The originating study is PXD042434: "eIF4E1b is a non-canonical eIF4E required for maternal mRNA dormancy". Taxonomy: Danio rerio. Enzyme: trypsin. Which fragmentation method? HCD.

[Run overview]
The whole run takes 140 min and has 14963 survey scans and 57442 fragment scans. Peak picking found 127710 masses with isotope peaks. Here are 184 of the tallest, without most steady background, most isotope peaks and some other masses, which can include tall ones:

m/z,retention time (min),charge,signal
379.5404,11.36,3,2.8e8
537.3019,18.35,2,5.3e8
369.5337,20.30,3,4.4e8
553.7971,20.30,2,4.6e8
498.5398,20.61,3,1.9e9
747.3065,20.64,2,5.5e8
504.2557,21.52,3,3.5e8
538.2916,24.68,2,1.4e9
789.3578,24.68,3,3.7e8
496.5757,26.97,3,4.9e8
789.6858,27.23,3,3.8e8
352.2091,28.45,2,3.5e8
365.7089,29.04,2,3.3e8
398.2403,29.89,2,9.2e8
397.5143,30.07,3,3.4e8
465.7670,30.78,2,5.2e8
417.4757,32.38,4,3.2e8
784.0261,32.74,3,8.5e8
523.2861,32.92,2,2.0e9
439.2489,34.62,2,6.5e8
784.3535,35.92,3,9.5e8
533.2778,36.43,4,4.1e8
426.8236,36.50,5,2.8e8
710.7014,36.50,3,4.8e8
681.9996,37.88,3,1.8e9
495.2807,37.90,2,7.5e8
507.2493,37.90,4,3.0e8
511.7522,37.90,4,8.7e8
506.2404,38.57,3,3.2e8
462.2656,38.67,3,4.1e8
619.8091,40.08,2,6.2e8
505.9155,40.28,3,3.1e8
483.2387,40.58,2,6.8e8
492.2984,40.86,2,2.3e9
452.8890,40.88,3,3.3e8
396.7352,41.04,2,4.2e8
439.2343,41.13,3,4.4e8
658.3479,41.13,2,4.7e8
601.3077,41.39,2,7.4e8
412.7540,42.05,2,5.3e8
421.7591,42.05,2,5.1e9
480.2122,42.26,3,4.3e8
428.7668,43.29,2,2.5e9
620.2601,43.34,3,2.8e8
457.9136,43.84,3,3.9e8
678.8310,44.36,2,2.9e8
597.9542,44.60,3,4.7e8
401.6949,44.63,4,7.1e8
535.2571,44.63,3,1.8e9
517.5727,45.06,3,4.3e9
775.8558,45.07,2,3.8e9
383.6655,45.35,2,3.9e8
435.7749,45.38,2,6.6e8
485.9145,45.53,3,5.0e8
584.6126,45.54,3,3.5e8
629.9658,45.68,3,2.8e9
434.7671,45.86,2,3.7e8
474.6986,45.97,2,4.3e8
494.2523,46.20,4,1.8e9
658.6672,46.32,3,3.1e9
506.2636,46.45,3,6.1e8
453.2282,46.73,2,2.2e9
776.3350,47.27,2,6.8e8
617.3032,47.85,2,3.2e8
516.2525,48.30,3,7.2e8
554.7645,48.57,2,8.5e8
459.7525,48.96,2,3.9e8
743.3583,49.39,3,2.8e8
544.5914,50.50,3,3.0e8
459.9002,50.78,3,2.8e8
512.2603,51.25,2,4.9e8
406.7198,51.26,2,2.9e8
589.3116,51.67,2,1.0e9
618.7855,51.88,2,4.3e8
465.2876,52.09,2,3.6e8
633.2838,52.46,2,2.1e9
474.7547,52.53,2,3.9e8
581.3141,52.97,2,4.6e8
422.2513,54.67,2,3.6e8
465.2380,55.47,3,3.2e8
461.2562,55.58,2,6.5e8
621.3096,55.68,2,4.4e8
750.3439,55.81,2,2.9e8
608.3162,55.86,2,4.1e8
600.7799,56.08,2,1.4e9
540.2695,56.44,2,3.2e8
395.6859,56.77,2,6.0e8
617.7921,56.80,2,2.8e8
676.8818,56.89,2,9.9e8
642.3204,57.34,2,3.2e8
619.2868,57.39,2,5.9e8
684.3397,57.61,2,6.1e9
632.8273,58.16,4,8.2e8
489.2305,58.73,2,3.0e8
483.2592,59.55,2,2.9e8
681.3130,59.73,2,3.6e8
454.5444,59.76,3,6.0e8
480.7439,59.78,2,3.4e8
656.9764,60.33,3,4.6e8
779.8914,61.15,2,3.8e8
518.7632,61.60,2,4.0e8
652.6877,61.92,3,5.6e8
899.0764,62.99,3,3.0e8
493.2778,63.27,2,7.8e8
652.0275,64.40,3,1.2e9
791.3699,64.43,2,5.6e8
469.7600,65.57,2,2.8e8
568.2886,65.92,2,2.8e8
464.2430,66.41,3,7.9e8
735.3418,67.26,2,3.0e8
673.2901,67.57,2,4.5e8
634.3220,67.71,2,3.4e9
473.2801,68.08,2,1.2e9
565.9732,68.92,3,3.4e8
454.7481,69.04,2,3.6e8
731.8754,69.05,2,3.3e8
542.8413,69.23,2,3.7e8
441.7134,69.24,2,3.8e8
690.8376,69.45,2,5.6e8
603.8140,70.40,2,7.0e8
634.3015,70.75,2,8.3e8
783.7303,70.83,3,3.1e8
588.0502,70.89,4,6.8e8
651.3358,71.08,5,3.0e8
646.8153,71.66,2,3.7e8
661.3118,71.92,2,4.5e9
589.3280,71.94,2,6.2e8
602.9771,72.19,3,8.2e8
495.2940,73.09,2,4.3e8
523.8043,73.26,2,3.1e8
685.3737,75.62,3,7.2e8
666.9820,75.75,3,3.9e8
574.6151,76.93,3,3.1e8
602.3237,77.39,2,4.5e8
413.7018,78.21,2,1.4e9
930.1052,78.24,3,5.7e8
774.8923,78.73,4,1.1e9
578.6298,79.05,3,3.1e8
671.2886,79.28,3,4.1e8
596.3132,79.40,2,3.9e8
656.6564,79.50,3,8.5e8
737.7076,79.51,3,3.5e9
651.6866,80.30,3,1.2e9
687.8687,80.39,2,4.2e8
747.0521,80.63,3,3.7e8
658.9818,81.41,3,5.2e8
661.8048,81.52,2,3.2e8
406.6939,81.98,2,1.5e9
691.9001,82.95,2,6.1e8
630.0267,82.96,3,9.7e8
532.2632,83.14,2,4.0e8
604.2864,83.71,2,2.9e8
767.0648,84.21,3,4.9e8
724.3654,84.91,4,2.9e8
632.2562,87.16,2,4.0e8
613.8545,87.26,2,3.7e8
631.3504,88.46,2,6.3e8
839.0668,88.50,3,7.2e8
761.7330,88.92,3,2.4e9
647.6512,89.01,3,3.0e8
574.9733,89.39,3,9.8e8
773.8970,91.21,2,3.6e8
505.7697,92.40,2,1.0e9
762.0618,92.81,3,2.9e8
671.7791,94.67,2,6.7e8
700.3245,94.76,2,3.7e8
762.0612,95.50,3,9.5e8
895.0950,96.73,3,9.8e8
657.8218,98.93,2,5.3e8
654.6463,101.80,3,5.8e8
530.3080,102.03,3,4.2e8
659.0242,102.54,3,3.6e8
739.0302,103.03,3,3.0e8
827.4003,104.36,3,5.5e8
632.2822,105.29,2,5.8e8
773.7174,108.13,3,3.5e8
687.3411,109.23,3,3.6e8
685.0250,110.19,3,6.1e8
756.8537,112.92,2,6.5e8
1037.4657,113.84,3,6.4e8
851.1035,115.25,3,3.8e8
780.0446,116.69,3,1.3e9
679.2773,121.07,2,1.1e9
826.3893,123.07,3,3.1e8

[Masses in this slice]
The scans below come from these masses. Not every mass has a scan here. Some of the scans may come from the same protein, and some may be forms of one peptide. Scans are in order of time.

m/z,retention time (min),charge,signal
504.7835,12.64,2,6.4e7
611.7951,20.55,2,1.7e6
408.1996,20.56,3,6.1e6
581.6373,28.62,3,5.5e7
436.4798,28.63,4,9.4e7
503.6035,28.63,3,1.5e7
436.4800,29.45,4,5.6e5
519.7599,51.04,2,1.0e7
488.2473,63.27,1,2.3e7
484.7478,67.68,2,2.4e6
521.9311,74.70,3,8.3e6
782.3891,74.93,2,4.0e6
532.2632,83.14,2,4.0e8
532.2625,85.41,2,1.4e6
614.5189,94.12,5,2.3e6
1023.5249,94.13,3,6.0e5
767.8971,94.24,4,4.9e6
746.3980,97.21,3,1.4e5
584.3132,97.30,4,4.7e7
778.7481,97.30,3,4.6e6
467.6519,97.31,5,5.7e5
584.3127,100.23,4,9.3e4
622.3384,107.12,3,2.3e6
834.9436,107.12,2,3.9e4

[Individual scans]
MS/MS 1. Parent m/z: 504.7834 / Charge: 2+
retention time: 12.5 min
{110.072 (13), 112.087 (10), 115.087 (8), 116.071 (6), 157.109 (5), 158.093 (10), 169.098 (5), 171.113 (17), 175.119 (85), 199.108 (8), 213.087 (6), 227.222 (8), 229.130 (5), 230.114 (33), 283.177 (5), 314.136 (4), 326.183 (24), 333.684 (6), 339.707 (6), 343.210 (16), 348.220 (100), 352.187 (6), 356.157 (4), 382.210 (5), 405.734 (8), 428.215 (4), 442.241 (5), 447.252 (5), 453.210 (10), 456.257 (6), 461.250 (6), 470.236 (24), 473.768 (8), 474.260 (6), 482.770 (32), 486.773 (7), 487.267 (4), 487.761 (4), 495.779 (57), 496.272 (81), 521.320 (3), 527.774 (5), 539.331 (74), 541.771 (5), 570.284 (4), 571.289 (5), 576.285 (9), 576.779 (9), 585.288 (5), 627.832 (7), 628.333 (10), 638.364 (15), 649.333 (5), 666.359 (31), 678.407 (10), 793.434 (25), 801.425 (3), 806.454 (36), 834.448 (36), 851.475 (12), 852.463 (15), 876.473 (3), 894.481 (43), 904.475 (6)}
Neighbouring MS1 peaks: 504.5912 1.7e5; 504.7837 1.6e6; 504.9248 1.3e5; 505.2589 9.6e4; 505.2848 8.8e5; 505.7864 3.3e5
Rank 1: PTDRPVPAR [very high]
Source protein: Zgc:55673 protein (lsm14b, A8E580)
Peak annotations:
* 175.119 = y1
* 343.210 = y3
* 539.331 = y5
* 348.220 = y6^2
* 405.734 = y7^2
* 456.257 = y8^2
* 199.108 = b2
* 314.136 = b3
* 470.236 = b4
* 666.359 = b6
* 333.684 = b6^2
* 382.210 = b7^2
* 834.448 = b8
* 157.109 = y1-18
* 158.093 = y1-17
* 229.130 = y2-17
* 326.183 = y3-17
* 678.407 = y6-17
* 339.707 = y6-17^2
* 793.434 = y7-17
* 894.481 = y8-17
* 447.252 = y8-18^2
* 453.210 = b4-17
* 649.333 = b6-17
* 171.113 = a2
* 442.241 = a4
* 638.364 = a6
* 806.454 = a8
* 495.779 = parent-18^2
* 496.272 = parent-17^2
* 169.098 = PA internal
* 112.087 = R-17 immonium

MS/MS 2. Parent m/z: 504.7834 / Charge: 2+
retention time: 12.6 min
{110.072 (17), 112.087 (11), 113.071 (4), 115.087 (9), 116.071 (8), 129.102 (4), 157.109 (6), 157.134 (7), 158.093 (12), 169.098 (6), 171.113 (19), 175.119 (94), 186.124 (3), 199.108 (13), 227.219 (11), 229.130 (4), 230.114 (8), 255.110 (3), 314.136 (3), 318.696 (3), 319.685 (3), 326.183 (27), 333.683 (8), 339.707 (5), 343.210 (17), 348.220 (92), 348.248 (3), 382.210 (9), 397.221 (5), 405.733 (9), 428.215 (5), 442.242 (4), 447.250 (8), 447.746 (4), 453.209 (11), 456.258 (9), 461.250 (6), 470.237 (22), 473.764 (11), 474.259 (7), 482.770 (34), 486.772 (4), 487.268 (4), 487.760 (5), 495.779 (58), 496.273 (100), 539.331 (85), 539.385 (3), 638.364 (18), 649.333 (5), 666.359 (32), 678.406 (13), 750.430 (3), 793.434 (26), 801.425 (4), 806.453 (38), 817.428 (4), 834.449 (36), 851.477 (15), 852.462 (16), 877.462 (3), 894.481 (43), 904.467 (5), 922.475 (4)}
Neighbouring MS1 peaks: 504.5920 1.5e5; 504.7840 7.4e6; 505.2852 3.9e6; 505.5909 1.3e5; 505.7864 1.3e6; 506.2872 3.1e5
Same precursor as scan 1 and at about the same time. Shared peaks include scan 1's b7^2, b8, y1, y3, y5, y6^2, y7^2 and y8^2.
Rank 1: PTDRPVPAR [very high]
Source protein: Zgc:55673 protein (lsm14b, A8E580)
Peak annotations:
* 175.119 = y1
* 343.210 = y3
* 539.331 = y5
* 348.220 = y6^2
* 405.733 = y7^2
* 456.258 = y8^2
* 199.108 = b2
* 314.136 = b3
* 470.237 = b4
* 666.359 = b6
* 333.683 = b6^2
* 382.210 = b7^2
* 834.449 = b8
* 157.109 = y1-18
* 158.093 = y1-17
* 229.130 = y2-17
* 326.183 = y3-17
* 678.406 = y6-17
* 339.707 = y6-17^2
* 793.434 = y7-17
* 397.221 = y7-17^2
* 894.481 = y8-17
* 447.250 = y8-18^2
* 447.746 = y8-17^2
* 453.209 = b4-17
* 649.333 = b6-17
* 817.428 = b8-17
* 171.113 = a2
* 442.242 = a4
* 638.364 = a6
* 806.453 = a8
* 495.779 = parent-18^2
* 496.273 = parent-17^2
* 169.098 = PA internal
* 112.087 = R-17 immonium

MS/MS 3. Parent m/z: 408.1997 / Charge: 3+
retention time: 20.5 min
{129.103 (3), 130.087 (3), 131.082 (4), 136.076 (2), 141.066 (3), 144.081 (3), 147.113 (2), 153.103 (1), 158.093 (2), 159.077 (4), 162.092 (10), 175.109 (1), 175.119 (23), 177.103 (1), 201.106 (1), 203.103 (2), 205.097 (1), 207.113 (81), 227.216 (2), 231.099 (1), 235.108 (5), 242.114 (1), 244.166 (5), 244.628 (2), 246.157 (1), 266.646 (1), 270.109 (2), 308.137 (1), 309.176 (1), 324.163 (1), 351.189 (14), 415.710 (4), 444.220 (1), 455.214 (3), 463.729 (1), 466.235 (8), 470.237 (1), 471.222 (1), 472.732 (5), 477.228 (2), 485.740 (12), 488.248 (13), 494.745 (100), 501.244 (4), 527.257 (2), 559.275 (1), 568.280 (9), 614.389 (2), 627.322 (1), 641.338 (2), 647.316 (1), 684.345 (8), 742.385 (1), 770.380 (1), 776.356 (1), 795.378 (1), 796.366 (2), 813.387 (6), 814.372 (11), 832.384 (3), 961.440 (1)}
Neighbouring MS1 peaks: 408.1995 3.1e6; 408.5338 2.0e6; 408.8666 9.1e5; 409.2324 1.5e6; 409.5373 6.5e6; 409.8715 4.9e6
Rank 1: SFGTEGRPTDR [very high]
Source protein: Zgc:55673 protein (lsm14b, A8E580)
Peak annotations:
* 175.119 = y1
* 488.248 = y4
* 244.628 = y4^2
* 351.189 = y6^2
* 415.710 = y7^2
* 466.235 = y8^2
* 494.745 = y9^2
* 568.280 = y10^2
* 235.108 = b2
* 158.093 = y1-17
* 470.237 = y4-18
* 471.222 = y4-17
* 627.322 = y5-17
* 684.345 = y6-17
* 813.387 = y7-17
* 485.740 = y9-18^2
* 559.275 = y10-18^2
* 207.113 = a2
* 131.082 = GT-28 internal
* 141.066 = GT-18 internal
* 159.077 = GT internal
* 177.103 = FG-28 internal
* 203.103 = TE-28 internal
* 205.097 = FG internal
* 231.099 = TE internal
* 444.220 = TEGR internal

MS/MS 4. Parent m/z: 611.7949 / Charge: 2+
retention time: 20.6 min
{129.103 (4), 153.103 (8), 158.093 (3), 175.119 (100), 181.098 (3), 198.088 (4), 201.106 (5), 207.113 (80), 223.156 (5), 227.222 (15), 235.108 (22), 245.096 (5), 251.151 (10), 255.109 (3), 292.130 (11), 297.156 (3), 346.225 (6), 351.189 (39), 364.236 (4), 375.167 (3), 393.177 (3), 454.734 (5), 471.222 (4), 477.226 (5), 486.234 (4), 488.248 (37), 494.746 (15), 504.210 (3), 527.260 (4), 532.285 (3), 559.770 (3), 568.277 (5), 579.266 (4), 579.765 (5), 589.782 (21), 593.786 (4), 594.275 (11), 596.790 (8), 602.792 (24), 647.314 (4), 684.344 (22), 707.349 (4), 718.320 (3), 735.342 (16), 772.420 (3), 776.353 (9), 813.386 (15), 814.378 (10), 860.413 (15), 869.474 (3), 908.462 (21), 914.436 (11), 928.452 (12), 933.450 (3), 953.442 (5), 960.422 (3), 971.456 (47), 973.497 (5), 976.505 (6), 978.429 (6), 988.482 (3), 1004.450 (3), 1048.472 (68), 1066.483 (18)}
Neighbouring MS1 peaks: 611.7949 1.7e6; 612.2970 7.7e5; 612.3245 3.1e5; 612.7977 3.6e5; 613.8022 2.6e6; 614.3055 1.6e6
Same neutral mass as scan 3, in a different charge state and at about the same time. Shared peaks include that scan's b2, y1, y4, y6^2, y9^2 and y10^2.
Rank 1: SFGTEGRPTDR [very high]
Source protein: Zgc:55673 protein (lsm14b, A8E580)
Peak annotations:
* 175.119 = y1
* 488.248 = y4
* 351.189 = y6^2
* 988.482 = y9
* 494.746 = y9^2
* 568.277 = y10^2
* 235.108 = b2
* 292.130 = b3
* 393.177 = b4
* 735.342 = b7
* 933.450 = b9
* 1048.472 = b10
* 158.093 = y1-17
* 471.222 = y4-17
* 684.344 = y6-17
* 813.386 = y7-17
* 914.436 = y8-17
* 971.456 = y9-17
* 486.234 = y9-17^2
* 559.770 = y10-17^2
* 375.167 = b4-18
* 504.210 = b5-18
* 718.320 = b7-17
* 207.113 = a2
* 707.349 = a7
* 602.792 = parent-18^2

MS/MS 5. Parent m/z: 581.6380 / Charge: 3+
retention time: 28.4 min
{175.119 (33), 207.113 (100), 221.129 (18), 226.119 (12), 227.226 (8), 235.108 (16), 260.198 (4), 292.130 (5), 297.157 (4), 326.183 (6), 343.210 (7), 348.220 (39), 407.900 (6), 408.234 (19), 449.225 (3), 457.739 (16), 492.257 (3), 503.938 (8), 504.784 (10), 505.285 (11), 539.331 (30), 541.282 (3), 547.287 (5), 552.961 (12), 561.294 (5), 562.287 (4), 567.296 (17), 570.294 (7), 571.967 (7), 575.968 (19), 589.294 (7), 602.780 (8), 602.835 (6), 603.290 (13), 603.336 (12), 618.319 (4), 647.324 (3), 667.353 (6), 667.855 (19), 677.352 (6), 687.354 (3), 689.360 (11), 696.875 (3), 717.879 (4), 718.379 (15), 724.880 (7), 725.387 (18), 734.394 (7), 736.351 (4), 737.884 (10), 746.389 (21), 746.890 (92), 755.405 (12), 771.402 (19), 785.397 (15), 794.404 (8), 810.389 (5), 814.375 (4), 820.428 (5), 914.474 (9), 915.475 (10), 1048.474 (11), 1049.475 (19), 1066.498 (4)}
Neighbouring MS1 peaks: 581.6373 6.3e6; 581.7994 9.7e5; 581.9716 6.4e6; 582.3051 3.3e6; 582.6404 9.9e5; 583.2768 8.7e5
Compared with scan 3, the neutral mass is about 520.31 Da heavier. Recurring here: that scan's b2 and y1. Moved by the same mass, divided by the ion's charge: that scan's y4^2 to 504.784 (y9^2 here).
Rank 1: SFGTEGRPTDRPVPAR [high]
Source protein: Zgc:55673 protein (lsm14b, A8E580)
Peak annotations:
* 175.119 = y1
* 343.210 = y3
* 539.331 = y5
* 348.220 = y6^2
* 504.784 = y9^2
* 235.108 = b2
* 292.130 = b3
* 1048.474 = b10
* 326.183 = y3-17
* 602.835 = y11-17^2
* 667.353 = y12-17^2
* 717.879 = y13-17^2
* 746.389 = y14-17^2
* 207.113 = a2
* 505.285 = y9^2+i

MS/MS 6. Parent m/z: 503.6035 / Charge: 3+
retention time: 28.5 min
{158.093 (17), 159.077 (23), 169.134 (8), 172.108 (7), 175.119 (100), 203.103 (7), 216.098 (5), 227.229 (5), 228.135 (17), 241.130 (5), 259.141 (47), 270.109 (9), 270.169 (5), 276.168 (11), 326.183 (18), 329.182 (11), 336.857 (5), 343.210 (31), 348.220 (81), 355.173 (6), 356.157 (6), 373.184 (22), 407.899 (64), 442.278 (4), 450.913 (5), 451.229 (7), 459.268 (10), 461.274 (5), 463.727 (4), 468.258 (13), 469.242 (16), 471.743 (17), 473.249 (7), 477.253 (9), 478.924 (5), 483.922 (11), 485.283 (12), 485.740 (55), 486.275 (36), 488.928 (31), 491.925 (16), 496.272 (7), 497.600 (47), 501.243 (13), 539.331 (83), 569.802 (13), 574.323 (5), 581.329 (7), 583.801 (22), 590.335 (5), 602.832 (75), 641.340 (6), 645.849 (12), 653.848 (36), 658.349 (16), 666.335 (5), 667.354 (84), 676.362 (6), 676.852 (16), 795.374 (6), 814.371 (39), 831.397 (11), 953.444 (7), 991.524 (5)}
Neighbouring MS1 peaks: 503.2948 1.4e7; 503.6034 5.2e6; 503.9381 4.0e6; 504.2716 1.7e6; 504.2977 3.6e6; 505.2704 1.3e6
Compared with scan 5, the neutral mass is about 234.10 Da lighter. The two peak together, so the shorter may have broken off the longer in the ion source. Shared peaks include scan 5's y1, y3, y5 and y6^2. Shifted by that mass: that scan's b10 to 814.371 (b8 here).
Rank 1: GTEGRPTDRPVPAR [very high]
Source protein: Zgc:55673 protein (lsm14b, A8E580)
Peak annotations:
* 175.119 = y1
* 343.210 = y3
* 172.108 = y3^2
* 442.278 = y4
* 539.331 = y5
* 270.169 = y5^2
* 348.220 = y6^2
* 407.899 = y11^3
* 450.913 = y12^3
* 159.077 = b2
* 501.243 = b5
* 814.371 = b8
* 485.740 = b9^2
* 583.801 = b11^2
* 158.093 = y1-17
* 326.183 = y3-17
* 496.272 = y9-17^2
* 574.323 = y10-17^2
* 602.832 = y11-17^2
* 667.354 = y12-17^2
* 270.109 = b3-18
* 953.444 = b9-17
* 473.249 = a5
* 497.600 = parent-18^3
* 355.173 = TDR-18 internal
* 373.184 = TDR internal
* 468.258 = DRPV internal

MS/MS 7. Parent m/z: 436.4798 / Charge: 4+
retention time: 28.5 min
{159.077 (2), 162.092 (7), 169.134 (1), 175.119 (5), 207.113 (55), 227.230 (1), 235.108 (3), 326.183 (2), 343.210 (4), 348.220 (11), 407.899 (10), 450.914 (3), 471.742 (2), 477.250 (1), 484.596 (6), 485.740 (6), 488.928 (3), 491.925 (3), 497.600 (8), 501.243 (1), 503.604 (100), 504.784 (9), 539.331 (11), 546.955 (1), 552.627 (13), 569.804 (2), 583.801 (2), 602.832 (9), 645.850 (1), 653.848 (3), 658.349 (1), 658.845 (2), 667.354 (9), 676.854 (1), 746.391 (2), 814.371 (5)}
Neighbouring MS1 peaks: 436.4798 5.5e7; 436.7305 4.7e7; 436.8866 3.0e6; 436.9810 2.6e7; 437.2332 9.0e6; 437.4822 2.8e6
Same neutral mass as scan 5, at another charge and at about the same time. Recurring here: that scan's b2, y1, y3, y5, y6^2 and y9^2.
Rank 1: SFGTEGRPTDRPVPAR [very high]
Source protein: Zgc:55673 protein (lsm14b, A8E580)
Peak annotations:
* 175.119 = y1
* 343.210 = y3
* 539.331 = y5
* 348.220 = y6^2
* 504.784 = y9^2
* 407.899 = y11^3
* 450.914 = y12^3
* 484.596 = y13^3
* 503.604 = y14^3
* 552.627 = y15^3
* 235.108 = b2
* 326.183 = y3-17
* 602.832 = y11-17^2
* 667.354 = y12-17^2
* 746.391 = y14-17^2
* 207.113 = a2
* 159.077 = GT internal

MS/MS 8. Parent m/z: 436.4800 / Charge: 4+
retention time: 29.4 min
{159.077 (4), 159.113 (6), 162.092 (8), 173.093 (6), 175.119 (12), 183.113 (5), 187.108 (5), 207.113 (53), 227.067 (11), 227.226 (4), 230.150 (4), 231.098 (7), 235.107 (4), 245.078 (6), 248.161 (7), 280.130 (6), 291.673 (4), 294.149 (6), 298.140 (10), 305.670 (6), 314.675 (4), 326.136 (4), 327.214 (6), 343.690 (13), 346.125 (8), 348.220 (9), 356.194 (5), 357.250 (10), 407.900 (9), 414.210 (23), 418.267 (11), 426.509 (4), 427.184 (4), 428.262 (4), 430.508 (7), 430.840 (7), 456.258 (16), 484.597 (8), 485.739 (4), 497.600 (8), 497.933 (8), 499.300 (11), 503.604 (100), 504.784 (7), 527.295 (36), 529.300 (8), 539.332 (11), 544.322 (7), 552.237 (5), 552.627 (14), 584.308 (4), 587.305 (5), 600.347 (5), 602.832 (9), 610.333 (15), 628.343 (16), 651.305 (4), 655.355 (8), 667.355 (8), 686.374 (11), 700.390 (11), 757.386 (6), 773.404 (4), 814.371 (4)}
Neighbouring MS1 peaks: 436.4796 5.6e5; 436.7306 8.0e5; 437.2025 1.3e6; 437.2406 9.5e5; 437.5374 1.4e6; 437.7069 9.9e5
The same precursor as scan 7. Shared peaks include scan 7's y1, y5, y6^2, y9^2, y11^3, y13^3, y14^3 and y15^3.
Rank 1: SFGTEGRPTDRPVPAR [very high]
Source protein: Zgc:55673 protein (lsm14b, A8E580)
Peak annotations:
* 175.119 = y1
* 539.332 = y5
* 348.220 = y6^2
* 456.258 = y8^2
* 504.784 = y9^2
* 407.900 = y11^3
* 484.597 = y13^3
* 503.604 = y14^3
* 552.627 = y15^3
* 235.107 = b2
* 602.832 = y11-17^2
* 667.355 = y12-17^2
* 207.113 = a2
* 159.077 = GT internal
* 231.098 = TE internal

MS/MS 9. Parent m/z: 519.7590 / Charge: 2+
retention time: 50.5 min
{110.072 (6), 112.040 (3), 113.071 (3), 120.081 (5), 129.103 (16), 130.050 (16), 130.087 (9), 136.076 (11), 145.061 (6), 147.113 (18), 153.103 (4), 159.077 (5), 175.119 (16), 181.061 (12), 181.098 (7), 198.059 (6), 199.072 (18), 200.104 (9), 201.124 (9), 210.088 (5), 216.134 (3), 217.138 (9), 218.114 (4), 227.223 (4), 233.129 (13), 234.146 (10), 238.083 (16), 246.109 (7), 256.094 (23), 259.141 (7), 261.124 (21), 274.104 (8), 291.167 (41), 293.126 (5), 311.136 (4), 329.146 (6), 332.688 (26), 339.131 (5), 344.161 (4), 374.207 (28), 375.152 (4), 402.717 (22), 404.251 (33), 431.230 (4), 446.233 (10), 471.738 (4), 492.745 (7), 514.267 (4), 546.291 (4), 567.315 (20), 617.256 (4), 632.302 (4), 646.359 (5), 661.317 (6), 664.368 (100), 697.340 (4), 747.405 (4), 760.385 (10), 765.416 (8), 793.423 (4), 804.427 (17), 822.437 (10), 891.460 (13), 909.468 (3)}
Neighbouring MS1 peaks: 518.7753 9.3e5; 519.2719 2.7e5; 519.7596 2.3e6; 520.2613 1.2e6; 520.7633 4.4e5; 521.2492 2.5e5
Rank 1: [+42.0106]-SSGTPYIGSK [very high]
Source protein: Zgc:55673 protein (lsm14b, A8E580)
Peak annotations:
* 147.113 = y1
* 234.146 = y2
* 291.167 = y3
* 404.251 = y4
* 567.315 = y5
* 664.368 = y6
* 332.688 = y6^2
* 765.416 = y7
* 822.437 = y8
* 909.468 = y9
* 130.050 = b1
* 274.104 = b3
* 375.152 = b4
* 129.103 = y1-18
* 130.087 = y1-17
* 216.134 = y2-18
* 646.359 = y6-18
* 747.405 = y7-18
* 374.207 = y7-18^2
* 804.427 = y8-18
* 402.717 = y8-18^2
* 891.460 = y9-18
* 446.233 = y9-18^2
* 199.072 = b2-18
* 256.094 = b3-18
* 617.256 = b6-18
* 246.109 = a3
* 145.061 = SG internal
* 159.077 = GT internal
* 233.129 = PY-28 internal
* 261.124 = PY internal
* 431.230 = PYIG internal
* 136.076 = Y immonium

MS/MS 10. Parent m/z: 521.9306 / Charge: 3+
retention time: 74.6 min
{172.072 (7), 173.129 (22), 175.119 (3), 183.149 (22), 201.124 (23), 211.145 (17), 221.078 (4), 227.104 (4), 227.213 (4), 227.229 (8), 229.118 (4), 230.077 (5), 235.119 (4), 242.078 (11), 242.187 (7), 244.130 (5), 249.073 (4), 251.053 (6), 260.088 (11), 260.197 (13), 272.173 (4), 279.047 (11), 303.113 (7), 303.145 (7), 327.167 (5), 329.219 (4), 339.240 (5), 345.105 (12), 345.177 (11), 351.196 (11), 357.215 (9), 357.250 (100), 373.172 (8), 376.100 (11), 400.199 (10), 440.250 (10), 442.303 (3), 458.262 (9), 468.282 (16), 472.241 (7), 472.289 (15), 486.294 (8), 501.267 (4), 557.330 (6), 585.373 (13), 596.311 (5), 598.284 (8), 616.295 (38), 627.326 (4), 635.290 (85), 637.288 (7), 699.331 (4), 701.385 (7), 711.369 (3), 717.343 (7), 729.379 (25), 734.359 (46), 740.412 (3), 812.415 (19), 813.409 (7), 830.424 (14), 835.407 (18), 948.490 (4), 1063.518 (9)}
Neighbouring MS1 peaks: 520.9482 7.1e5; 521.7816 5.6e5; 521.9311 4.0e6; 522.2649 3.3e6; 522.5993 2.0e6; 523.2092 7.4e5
Rank 1: GSDIKDITVC[+45.9877]EPLK [high]
Source protein: Zgc:55673 protein (lsm14b, A8E580)
Peak annotations:
* 260.197 = y2
* 357.250 = y3
* 486.294 = y4
* 635.290 = y5
* 734.359 = y6
* 835.407 = y7
* 948.490 = y8
* 1063.518 = y9
* 596.311 = y10^2
* 260.088 = b3
* 373.172 = b4
* 501.267 = b5
* 616.295 = b6
* 729.379 = b7
* 830.424 = b8
* 242.187 = y2-18
* 339.240 = y3-18
* 468.282 = y4-18
* 242.078 = b3-18
* 598.284 = b6-18
* 711.369 = b7-18
* 812.415 = b8-18
* 345.177 = a4
* 701.385 = a7
* 173.129 = TV-28 internal
* 183.149 = PL-28 internal
* 201.124 = TV internal
* 211.145 = PL internal
* 221.078 = VC[+45.9877]-28 internal
* 227.104 = EP internal
* 229.118 = DI internal
* 244.130 = KD internal
* 249.073 = VC[+45.9877] internal
* 251.053 = C[+45.9877]E-28 internal
* 279.047 = C[+45.9877]E internal
* 357.215 = DIK internal
* 376.100 = C[+45.9877]EP internal
* 458.262 = KDIT internal
* 472.241 = DIKD internal

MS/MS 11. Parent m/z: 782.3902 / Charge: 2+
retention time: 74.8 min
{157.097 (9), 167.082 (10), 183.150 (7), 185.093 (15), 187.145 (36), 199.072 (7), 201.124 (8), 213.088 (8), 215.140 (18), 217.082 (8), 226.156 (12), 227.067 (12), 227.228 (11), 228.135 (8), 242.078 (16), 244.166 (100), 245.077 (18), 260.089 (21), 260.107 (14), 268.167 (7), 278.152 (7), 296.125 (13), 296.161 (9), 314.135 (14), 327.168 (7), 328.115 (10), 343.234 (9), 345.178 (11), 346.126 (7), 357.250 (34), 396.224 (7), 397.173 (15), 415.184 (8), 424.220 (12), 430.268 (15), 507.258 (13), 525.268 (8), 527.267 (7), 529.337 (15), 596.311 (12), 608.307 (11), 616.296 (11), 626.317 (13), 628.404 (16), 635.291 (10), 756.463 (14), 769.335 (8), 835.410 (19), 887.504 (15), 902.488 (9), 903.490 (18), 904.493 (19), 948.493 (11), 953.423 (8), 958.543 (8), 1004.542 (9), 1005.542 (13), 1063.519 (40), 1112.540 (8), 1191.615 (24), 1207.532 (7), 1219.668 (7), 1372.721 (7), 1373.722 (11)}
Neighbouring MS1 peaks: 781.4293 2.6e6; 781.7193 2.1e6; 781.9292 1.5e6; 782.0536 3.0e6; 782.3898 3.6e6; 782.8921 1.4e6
The same neutral mass as scan 10, in a different charge state and at about the same time. The peaks in common include scan 10's b3, b6, y3, y5, y7, y8, y9 and y10^2.
Rank 1: GSDIKDITVC[+45.9877]EPLK [moderate]; else GSDIKDITVC[+45.9877]ELPK [very low]
Source protein: Zgc:55673 protein (lsm14b, A8E580), if the peptide is right
Peak annotations (top candidate):
* 357.250 = y3
* 635.291 = y5
* 835.410 = y7
* 948.493 = y8
* 1063.519 = y9
* 1191.615 = y10
* 596.311 = y10^2
* 260.089 = b3
* 616.296 = b6
* 1207.532 = b11
* 242.078 = b3-18
Likely interfering peptide: EDTPPTQTTPSETAMQVVSVPK, charge 3, m/z 781.72; its peaks: y2 244.166, b2 245.077, y3 343.234, b3 346.126, y4 430.268, y5 529.337, y6 628.404, y7 756.463, b7 769.335, y8 887.504, y9 958.543, y13 1372.721

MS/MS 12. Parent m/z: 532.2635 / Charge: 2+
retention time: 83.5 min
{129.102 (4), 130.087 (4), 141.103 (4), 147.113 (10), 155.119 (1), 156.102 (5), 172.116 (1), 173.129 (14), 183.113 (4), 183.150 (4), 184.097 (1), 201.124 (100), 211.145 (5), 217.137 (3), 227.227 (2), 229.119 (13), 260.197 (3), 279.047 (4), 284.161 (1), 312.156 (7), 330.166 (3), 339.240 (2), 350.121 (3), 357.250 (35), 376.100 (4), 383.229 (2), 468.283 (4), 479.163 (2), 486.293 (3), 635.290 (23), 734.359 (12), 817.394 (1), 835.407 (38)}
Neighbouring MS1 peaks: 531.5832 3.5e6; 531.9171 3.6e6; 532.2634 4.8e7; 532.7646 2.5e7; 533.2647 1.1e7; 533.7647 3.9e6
Relative to scan 10, the neutral mass is about 500.26 Da lighter. The peaks in common include scan 10's y2, y3, y4, y5, y6 and y7. Moved by the same mass: that scan's b7 to 229.119 (b2 here), b8 to 330.166 (b3 here).
Rank 1: DITVC[+45.9877]EPLK [high]
Source protein: Zgc:55673 protein (lsm14b, A8E580)
Peak annotations:
* 147.113 = y1
* 260.197 = y2
* 357.250 = y3
* 486.293 = y4
* 635.290 = y5
* 734.359 = y6
* 835.407 = y7
* 229.119 = b2
* 330.166 = b3
* 129.102 = y1-18
* 130.087 = y1-17
* 339.240 = y3-18
* 468.283 = y4-18
* 817.394 = y7-18
* 312.156 = b3-18
* 201.124 = a2
* 183.150 = PL-28 internal
* 211.145 = PL internal
* 279.047 = C[+45.9877]E internal
* 350.121 = TVC[+45.9877] internal
* 376.100 = C[+45.9877]EP internal
* 479.163 = TVC[+45.9877]E internal

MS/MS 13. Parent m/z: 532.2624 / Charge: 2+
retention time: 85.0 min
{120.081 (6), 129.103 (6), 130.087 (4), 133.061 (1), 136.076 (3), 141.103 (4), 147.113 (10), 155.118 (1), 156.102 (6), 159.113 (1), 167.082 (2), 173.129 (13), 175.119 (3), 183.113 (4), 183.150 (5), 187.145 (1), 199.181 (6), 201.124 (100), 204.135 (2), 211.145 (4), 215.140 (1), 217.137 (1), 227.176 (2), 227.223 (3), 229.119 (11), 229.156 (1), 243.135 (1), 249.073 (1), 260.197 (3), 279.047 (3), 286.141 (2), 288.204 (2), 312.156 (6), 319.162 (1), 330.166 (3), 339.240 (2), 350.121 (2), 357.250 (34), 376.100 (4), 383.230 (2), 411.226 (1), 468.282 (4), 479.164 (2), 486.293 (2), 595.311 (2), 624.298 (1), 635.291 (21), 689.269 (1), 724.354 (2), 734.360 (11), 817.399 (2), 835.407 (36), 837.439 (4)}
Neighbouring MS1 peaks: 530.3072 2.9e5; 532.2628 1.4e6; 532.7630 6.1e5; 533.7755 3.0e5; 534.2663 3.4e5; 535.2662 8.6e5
Same precursor as scan 12, but 2 min later. Shared peaks include that scan's b3, y1, y2, y3, y4, y5, y6 and y7.
Rank 1: DITVC[+45.9877]EPLK [high]
Source protein: Zgc:55673 protein (lsm14b, A8E580)
Peak annotations:
* 147.113 = y1
* 260.197 = y2
* 357.250 = y3
* 486.293 = y4
* 635.291 = y5
* 734.360 = y6
* 835.407 = y7
* 229.119 = b2
* 330.166 = b3
* 129.103 = y1-18
* 130.087 = y1-17
* 339.240 = y3-18
* 468.282 = y4-18
* 817.399 = y7-18
* 312.156 = b3-18
* 411.226 = b4-18
* 689.269 = b6-18
* 201.124 = a2
* 183.150 = PL-28 internal
* 187.145 = IT-28 internal
* 211.145 = PL internal
* 215.140 = IT internal
* 249.073 = VC[+45.9877] internal
* 279.047 = C[+45.9877]E internal
* 350.121 = TVC[+45.9877] internal
* 376.100 = C[+45.9877]EP internal
* 479.164 = TVC[+45.9877]E internal

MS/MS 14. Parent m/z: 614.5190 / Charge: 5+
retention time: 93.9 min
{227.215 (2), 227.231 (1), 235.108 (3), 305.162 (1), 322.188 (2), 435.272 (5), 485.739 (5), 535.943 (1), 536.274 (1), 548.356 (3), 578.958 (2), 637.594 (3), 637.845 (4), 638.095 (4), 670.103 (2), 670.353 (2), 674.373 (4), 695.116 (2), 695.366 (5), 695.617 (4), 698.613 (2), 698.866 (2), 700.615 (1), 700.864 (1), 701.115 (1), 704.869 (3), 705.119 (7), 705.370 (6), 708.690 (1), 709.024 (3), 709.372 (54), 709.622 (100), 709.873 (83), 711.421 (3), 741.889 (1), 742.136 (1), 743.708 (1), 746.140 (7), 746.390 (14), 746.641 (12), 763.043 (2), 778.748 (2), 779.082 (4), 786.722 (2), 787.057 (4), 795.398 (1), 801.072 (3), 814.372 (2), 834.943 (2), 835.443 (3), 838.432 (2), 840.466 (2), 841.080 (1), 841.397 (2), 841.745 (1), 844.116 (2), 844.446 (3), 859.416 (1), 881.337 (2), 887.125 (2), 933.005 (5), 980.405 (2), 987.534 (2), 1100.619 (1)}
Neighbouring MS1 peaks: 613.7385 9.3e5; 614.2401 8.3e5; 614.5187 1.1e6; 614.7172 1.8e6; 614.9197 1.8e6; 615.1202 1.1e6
Rank 1: SFGTEGRPTDRPVPARDEIFEYIIFR [high]
Source protein: Zgc:55673 protein (lsm14b, A8E580)
Peak annotations:
* 322.188 = y2
* 435.272 = y3
* 548.356 = y4
* 711.421 = y5
* 840.466 = y6
* 987.534 = y7
* 1100.619 = y8
* 834.943 = y13^2
* 933.005 = y15^2
* 674.373 = y16^3
* 778.748 = y19^3
* 235.108 = b2
* 743.708 = b20^3
* 786.722 = b21^3
* 841.080 = b22^3
* 305.162 = y2-17
* 741.889 = y11-18^2
* 779.082 = y19^3+i
* 787.057 = b21^3+i
* 835.443 = y13^2+i

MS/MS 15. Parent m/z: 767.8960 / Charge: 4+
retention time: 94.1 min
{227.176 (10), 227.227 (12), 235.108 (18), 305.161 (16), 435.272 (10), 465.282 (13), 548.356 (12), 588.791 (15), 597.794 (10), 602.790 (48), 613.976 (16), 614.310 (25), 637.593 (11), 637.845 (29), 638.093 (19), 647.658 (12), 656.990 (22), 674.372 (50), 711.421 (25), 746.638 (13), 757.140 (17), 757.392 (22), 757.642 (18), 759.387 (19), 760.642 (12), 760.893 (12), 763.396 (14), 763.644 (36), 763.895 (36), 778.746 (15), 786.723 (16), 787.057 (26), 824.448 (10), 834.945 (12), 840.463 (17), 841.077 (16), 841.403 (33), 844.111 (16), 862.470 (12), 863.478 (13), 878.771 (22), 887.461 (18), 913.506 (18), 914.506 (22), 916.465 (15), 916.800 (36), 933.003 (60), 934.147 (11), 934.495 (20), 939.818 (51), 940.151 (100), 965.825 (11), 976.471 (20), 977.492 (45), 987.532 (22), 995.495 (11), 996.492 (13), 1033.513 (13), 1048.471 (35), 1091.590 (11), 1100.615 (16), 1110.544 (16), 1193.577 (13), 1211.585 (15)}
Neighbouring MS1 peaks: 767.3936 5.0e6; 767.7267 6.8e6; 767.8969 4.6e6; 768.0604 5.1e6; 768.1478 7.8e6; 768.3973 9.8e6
The same neutral mass as scan 14, at another charge and at about the same time. The peaks in common include scan 14's y5, y6, y7, y8, y13^2, y15^2, y16^3 and y19^3.
Rank 1: SFGTEGRPTDRPVPARDEIFEYIIFR [very high]
Source protein: Zgc:55673 protein (lsm14b, A8E580)
Peak annotations:
* 435.272 = y3
* 548.356 = y4
* 711.421 = y5
* 840.463 = y6
* 987.532 = y7
* 1100.615 = y8
* 834.945 = y13^2
* 933.003 = y15^2
* 674.372 = y16^3
* 778.746 = y19^3
* 235.108 = b2
* 1048.471 = b10
* 602.790 = b11^2
* 613.976 = b17^3
* 656.990 = b18^3
* 786.723 = b21^3
* 841.077 = b22^3
* 878.771 = b23^3
* 916.465 = b24^3
* 305.161 = y2-17
* 976.471 = b18-17^2
* 763.396 = parent-18^4
* 763.644 = parent-17^4
* 614.310 = b17^3+i
* 763.895 = parent-17^4+i
* 787.057 = b21^3+i
* 916.800 = b24^3+i

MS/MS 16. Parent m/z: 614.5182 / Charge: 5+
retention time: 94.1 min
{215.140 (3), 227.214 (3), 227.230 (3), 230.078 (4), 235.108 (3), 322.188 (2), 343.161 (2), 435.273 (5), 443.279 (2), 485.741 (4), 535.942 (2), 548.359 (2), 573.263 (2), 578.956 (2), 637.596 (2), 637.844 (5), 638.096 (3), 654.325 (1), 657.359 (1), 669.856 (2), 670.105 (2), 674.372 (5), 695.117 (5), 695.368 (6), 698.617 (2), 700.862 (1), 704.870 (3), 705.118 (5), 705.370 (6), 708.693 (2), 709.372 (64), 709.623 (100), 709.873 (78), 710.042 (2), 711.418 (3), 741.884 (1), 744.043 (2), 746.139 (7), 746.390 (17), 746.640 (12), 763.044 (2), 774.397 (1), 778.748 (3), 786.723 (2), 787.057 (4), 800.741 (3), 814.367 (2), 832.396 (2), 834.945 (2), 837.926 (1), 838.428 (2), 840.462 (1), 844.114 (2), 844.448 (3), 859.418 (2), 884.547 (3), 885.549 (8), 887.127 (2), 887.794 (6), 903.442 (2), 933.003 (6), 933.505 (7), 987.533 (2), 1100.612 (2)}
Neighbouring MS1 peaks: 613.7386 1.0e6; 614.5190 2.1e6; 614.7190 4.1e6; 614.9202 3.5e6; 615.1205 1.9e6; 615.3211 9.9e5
The same neutral mass as scan 15, in a different charge state and at about the same time. The peaks in common include scan 15's y5, y6, y7, y8, y13^2, y15^2, y16^3 and y19^3.
Rank 1: SFGTEGRPTDRPVPARDEIFEYIIFR [high]
Source protein: Zgc:55673 protein (lsm14b, A8E580)
Peak annotations:
* 322.188 = y2
* 435.273 = y3
* 548.359 = y4
* 711.418 = y5
* 840.462 = y6
* 987.533 = y7
* 1100.612 = y8
* 834.945 = y13^2
* 933.003 = y15^2
* 674.372 = y16^3
* 746.390 = y18^3
* 778.748 = y19^3
* 235.108 = b2
* 832.396 = b8
* 786.723 = b21^3
* 787.057 = b21^3+i
* 933.505 = y15^2+i

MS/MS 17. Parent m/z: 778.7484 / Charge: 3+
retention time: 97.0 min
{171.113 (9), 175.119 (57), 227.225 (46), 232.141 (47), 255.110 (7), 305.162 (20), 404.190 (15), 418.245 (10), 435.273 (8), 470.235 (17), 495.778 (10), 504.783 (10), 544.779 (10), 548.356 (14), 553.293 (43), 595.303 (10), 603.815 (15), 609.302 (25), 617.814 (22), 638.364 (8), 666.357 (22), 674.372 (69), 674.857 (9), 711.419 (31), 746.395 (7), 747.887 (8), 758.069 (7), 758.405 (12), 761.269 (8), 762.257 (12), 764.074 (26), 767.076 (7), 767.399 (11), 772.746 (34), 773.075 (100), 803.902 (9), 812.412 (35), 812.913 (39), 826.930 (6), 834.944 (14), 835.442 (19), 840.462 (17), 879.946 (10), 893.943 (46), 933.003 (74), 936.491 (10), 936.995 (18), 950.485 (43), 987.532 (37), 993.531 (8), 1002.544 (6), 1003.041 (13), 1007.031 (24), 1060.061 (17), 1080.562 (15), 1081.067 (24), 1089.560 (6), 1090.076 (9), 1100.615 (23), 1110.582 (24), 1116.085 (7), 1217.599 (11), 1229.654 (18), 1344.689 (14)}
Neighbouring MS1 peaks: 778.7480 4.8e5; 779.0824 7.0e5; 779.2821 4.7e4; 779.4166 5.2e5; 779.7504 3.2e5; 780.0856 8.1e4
Against scan 16, the neutral mass is about 734.33 Da lighter. Recurring here: scan 16's y5, y6, y7, y8, y13^2, y15^2, y16^3 and y18^3.
Rank 1: PTDRPVPARDEIFEYIIFR [very high]
Source protein: Zgc:55673 protein (lsm14b, A8E580)
Peak annotations:
* 175.119 = y1
* 435.273 = y3
* 548.356 = y4
* 711.419 = y5
* 840.462 = y6
* 987.532 = y7
* 1100.615 = y8
* 1229.654 = y9
* 1344.689 = y10
* 834.944 = y13^2
* 933.003 = y15^2
* 674.372 = y16^3
* 746.395 = y18^3
* 470.235 = b4
* 666.357 = b6
* 495.778 = b9^2
* 553.293 = b10^2
* 617.814 = b11^2
* 747.887 = b13^2
* 812.412 = b14^2
* 893.943 = b15^2
* 950.485 = b16^2
* 1007.031 = b17^2
* 1080.562 = b18^2
* 305.162 = y2-17
* 418.245 = y3-17
* 1002.544 = y16-17^2
* 1060.061 = y17-17^2
* 1110.582 = y18-17^2
* 544.779 = b10-17^2
* 1217.599 = b11-17
* 609.302 = b11-17^2
* 803.902 = b14-17^2
* 171.113 = a2
* 638.364 = a6
* 772.746 = parent-18^3
* 773.075 = parent-17^3
* 812.913 = b14^2+i
* 835.442 = y13^2+i
* 1003.041 = y16-17^2+i
* 1081.067 = b18^2+i

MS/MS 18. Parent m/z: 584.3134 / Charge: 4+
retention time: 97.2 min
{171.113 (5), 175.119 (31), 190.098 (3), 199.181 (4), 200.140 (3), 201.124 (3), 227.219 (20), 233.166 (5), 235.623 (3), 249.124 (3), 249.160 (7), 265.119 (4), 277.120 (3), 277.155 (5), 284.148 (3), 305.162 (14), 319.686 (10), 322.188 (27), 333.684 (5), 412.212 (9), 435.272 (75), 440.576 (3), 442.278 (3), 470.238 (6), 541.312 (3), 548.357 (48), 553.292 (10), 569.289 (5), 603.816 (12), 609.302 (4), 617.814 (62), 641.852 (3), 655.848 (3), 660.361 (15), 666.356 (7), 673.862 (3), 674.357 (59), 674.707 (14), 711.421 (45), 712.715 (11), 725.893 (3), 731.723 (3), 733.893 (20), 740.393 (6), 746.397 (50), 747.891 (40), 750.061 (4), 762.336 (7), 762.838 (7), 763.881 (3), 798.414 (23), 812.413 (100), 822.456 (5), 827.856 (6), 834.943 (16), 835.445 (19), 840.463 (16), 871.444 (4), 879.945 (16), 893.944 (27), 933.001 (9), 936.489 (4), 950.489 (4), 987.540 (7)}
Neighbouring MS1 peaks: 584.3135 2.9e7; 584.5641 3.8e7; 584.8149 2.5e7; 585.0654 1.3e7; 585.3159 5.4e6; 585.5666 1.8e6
The same neutral mass as scan 17, in a different charge state and at about the same time. Recurring here: that scan's y3, y4, y5, y6, y7, y13^2, y15^2 and y18^3.
Rank 1: PTDRPVPARDEIFEYIIFR [very high]
Source protein: Zgc:55673 protein (lsm14b, A8E580)
Peak annotations:
* 175.119 = y1
* 322.188 = y2
* 435.272 = y3
* 548.357 = y4
* 711.421 = y5
* 840.463 = y6
* 987.540 = y7
* 834.943 = y13^2
* 933.001 = y15^2
* 712.715 = y17^3
* 746.397 = y18^3
* 470.238 = b4
* 235.623 = b4^2
* 284.148 = b5^2
* 666.356 = b6
* 333.684 = b6^2
* 553.292 = b10^2
* 617.814 = b11^2
* 412.212 = b11^3
* 674.357 = b12^2
* 747.891 = b13^2
* 812.413 = b14^2
* 893.944 = b15^2
* 950.489 = b16^2
* 305.162 = y2-17
* 822.456 = y6-18
* 609.302 = b11-17^2
* 171.113 = a2
* 249.124 = FE-28 internal
* 249.160 = YI-28 internal
* 277.120 = FE internal
* 277.155 = YI internal
* 835.445 = y13^2+i

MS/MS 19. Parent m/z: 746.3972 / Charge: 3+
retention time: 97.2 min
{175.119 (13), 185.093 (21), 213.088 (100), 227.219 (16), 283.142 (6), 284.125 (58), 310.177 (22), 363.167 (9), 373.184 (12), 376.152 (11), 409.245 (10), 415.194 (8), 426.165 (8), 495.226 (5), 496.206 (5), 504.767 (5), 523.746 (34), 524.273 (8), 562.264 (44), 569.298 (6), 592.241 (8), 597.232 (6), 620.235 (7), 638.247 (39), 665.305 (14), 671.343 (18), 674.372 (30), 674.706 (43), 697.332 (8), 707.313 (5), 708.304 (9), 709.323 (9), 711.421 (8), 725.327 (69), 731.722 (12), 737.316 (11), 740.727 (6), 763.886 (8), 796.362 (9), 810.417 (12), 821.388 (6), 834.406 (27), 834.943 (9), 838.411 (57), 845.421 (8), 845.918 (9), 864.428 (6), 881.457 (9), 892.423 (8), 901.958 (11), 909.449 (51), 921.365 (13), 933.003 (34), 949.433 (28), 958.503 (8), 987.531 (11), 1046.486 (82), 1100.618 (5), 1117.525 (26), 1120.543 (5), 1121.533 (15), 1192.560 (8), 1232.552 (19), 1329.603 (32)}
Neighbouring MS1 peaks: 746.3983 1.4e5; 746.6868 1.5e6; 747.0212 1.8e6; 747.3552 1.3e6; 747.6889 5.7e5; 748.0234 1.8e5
Relative to scan 17, the neutral mass is about 97.05 Da lighter. The peaks in common include scan 17's y1, y5, y7, y8, y13^2, y15^2 and y16^3. Moved by the same mass, divided by the ion's charge: scan 17's b4 to 373.184 (b3 here), b10^2 to 504.767 (b9^2 here), b14^2 to 763.886 (b13^2 here), b15^2 to 845.421 (b14^2 here), b16^2 to 901.958 (b15^2 here).
Rank 1: TDRPVPARDEIFEYIIFR [high]
Source protein: Zgc:55673 protein (lsm14b, A8E580)
Peak annotations:
* 175.119 = y1
* 711.421 = y5
* 987.531 = y7
* 1100.618 = y8
* 834.943 = y13^2
* 933.003 = y15^2
* 674.372 = y16^3
* 373.184 = b3
* 504.767 = b9^2
* 763.886 = b13^2
* 845.421 = b14^2
* 901.958 = b15^2
* 958.503 = b16^2
* 1120.543 = b10-17
* 740.727 = parent-17^3
* 674.706 = y16^3+i
* 845.918 = b14^2+i

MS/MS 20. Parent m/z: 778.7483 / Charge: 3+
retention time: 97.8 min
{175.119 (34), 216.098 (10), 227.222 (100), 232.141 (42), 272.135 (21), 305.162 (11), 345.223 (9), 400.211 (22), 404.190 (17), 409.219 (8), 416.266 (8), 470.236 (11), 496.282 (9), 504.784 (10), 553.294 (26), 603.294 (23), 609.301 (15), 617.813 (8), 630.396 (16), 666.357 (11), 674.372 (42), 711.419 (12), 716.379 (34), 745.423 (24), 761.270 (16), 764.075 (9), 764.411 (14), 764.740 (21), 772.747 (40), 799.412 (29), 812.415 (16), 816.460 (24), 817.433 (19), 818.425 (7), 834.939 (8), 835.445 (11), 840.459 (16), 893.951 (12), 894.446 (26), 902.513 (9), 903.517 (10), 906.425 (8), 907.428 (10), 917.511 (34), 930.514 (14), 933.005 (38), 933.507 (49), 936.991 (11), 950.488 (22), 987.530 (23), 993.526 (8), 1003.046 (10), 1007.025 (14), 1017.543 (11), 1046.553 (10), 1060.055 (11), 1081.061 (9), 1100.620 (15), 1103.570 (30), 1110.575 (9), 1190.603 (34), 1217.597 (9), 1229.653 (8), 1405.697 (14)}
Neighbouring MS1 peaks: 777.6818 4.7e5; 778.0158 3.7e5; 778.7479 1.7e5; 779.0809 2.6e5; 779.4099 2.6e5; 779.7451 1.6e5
The same precursor as scan 17. Recurring here: scan 17's y5, y6, y7, y8, y9, y13^2, y15^2 and y16^3.
Rank 1: PTDRPVPARDEIFEYIIFR [very high]
Source protein: Zgc:55673 protein (lsm14b, A8E580)
Peak annotations:
* 175.119 = y1
* 711.419 = y5
* 840.459 = y6
* 987.530 = y7
* 1100.620 = y8
* 1229.653 = y9
* 834.939 = y13^2
* 933.005 = y15^2
* 674.372 = y16^3
* 470.236 = b4
* 666.357 = b6
* 553.294 = b10^2
* 617.813 = b11^2
* 812.415 = b14^2
* 893.951 = b15^2
* 950.488 = b16^2
* 1007.025 = b17^2
* 305.162 = y2-17
* 1060.055 = y17-17^2
* 1110.575 = y18-17^2
* 817.433 = b8-17
* 409.219 = b8-17^2
* 1217.597 = b11-17
* 609.301 = b11-17^2
* 772.747 = parent-18^3
* 835.445 = y13^2+i
* 894.446 = b15^2+i
* 933.507 = y15^2+i

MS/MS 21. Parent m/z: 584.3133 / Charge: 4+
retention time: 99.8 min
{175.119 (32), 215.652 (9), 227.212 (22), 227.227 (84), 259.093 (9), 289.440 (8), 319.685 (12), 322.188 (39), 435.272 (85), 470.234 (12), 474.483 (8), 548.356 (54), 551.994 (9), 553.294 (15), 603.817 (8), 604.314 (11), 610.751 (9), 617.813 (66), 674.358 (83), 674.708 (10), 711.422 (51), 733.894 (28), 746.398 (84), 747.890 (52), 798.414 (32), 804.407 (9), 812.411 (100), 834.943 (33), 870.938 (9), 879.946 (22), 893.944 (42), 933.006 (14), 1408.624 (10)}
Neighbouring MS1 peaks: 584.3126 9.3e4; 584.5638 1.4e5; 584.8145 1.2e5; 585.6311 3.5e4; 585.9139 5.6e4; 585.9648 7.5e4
The same precursor as scan 18, but 3 min later. The peaks in common include scan 18's y1, y2, y3, y4, y5, y13^2, y15^2 and y18^3.
Rank 1: PTDRPVPARDEIFEYIIFR [very high]
Source protein: Zgc:55673 protein (lsm14b, A8E580)
Peak annotations:
* 175.119 = y1
* 322.188 = y2
* 435.272 = y3
* 548.356 = y4
* 711.422 = y5
* 834.943 = y13^2
* 933.006 = y15^2
* 746.398 = y18^3
* 470.234 = b4
* 553.294 = b10^2
* 617.813 = b11^2
* 674.358 = b12^2
* 747.890 = b13^2
* 812.411 = b14^2
* 893.944 = b15^2

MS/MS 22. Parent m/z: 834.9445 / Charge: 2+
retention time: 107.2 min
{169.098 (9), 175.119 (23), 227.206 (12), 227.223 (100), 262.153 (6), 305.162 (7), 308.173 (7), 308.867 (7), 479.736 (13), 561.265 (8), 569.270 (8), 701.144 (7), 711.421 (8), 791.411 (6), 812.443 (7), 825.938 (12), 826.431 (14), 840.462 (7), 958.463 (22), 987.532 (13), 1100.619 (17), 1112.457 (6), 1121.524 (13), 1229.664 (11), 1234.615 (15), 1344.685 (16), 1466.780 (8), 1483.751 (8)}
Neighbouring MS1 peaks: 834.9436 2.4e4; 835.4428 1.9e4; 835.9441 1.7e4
Against scan 19, the neutral mass is about 568.30 Da lighter. Shared peaks include that scan's y1, y5, y7 and y8. Shifted by that mass, divided by the ion's charge: that scan's b13^2 to 479.736 (b8^2 here), b14^2 to 561.265 (b9^2 here).
Rank 1: PARDEIFEYIIFR [very high]
Source protein: Zgc:55673 protein (lsm14b, A8E580)
Peak annotations:
* 175.119 = y1
* 711.421 = y5
* 840.462 = y6
* 987.532 = y7
* 1100.619 = y8
* 1229.664 = y9
* 1344.685 = y10
* 169.098 = b2
* 569.270 = b5
* 958.463 = b8
* 479.736 = b8^2
* 1121.524 = b9
* 561.265 = b9^2
* 1234.615 = b10
* 305.162 = y2-17
* 1483.751 = y11-17
* 308.173 = b3-17
* 825.938 = parent-18^2
* 826.431 = parent-17^2

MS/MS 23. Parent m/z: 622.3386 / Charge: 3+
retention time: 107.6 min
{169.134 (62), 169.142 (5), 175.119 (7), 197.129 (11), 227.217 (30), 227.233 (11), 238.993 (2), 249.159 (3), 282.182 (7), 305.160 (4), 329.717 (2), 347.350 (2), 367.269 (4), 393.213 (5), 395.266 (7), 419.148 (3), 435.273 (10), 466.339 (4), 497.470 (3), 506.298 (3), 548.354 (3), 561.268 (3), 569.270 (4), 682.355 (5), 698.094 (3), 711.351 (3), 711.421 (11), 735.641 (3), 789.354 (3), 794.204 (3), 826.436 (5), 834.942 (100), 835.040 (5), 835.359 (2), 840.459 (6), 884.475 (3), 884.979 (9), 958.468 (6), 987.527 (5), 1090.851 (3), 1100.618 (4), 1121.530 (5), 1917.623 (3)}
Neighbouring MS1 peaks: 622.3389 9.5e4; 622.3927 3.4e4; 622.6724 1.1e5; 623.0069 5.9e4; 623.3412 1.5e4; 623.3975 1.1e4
Against scan 22, the neutral mass is about 196.12 Da heavier. The two peak together, so the shorter may have broken off the longer in the ion source. Shared peaks include scan 22's y1, y5, y6, y7 and y8.
Rank 1: PVPARDEIFEYIIFR [very high]
Source protein: Zgc:55673 protein (lsm14b, A8E580)
Peak annotations:
* 175.119 = y1
* 435.273 = y3
* 548.354 = y4
* 711.421 = y5
* 840.459 = y6
* 987.527 = y7
* 1100.618 = y8
* 834.942 = y13^2
* 884.475 = y14^2
* 197.129 = b2
* 305.160 = y2-17
* 826.436 = y13-17^2
* 169.134 = a2
* 569.270 = PARDE internal
* 682.355 = PARDEI internal

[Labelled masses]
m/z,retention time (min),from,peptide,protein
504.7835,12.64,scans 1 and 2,PTDRPVPAR,lsm14b
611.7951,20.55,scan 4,SFGTEGRPTDR,lsm14b
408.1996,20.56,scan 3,SFGTEGRPTDR,lsm14b
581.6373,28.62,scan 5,SFGTEGRPTDRPVPAR,lsm14b
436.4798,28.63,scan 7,SFGTEGRPTDRPVPAR,lsm14b
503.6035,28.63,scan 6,GTEGRPTDRPVPAR,lsm14b
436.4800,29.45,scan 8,SFGTEGRPTDRPVPAR,lsm14b
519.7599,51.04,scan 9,[+42.0106]-SSGTPYIGSK,lsm14b
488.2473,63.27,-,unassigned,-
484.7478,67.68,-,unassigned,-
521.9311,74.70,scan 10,GSDIKDITVC[+45.9877]EPLK,lsm14b
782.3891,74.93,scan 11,GSDIKDITVC[+45.9877]EPLK (uncertain),"lsm14b, if the peptide is right"
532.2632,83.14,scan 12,DITVC[+45.9877]EPLK,lsm14b
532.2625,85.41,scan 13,DITVC[+45.9877]EPLK,lsm14b
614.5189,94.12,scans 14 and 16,SFGTEGRPTDRPVPARDEIFEYIIFR,lsm14b
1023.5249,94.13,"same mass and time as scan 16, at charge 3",SFGTEGRPTDRPVPARDEIFEYIIFR,lsm14b
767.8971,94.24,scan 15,SFGTEGRPTDRPVPARDEIFEYIIFR,lsm14b
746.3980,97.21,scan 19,TDRPVPARDEIFEYIIFR,lsm14b
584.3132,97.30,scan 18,PTDRPVPARDEIFEYIIFR,lsm14b
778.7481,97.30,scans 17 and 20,PTDRPVPARDEIFEYIIFR,lsm14b
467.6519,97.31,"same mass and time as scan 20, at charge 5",PTDRPVPARDEIFEYIIFR,lsm14b
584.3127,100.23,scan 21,PTDRPVPARDEIFEYIIFR,lsm14b
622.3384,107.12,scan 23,PVPARDEIFEYIIFR,lsm14b
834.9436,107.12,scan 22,PARDEIFEYIIFR,lsm14b

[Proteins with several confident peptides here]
- Scans 1, 2, 3, 4, 5, 6, 7, 8, 9, 10, 12, 13, 14, 15, 16, 17, 18, 19, 20, 21, 22 and 23: 12 peptides of Zgc:55673 protein (lsm14b, A8E580). These scans cover residues 2-11 and 43-82 of its 380 residues. Scan 11 may belong here too.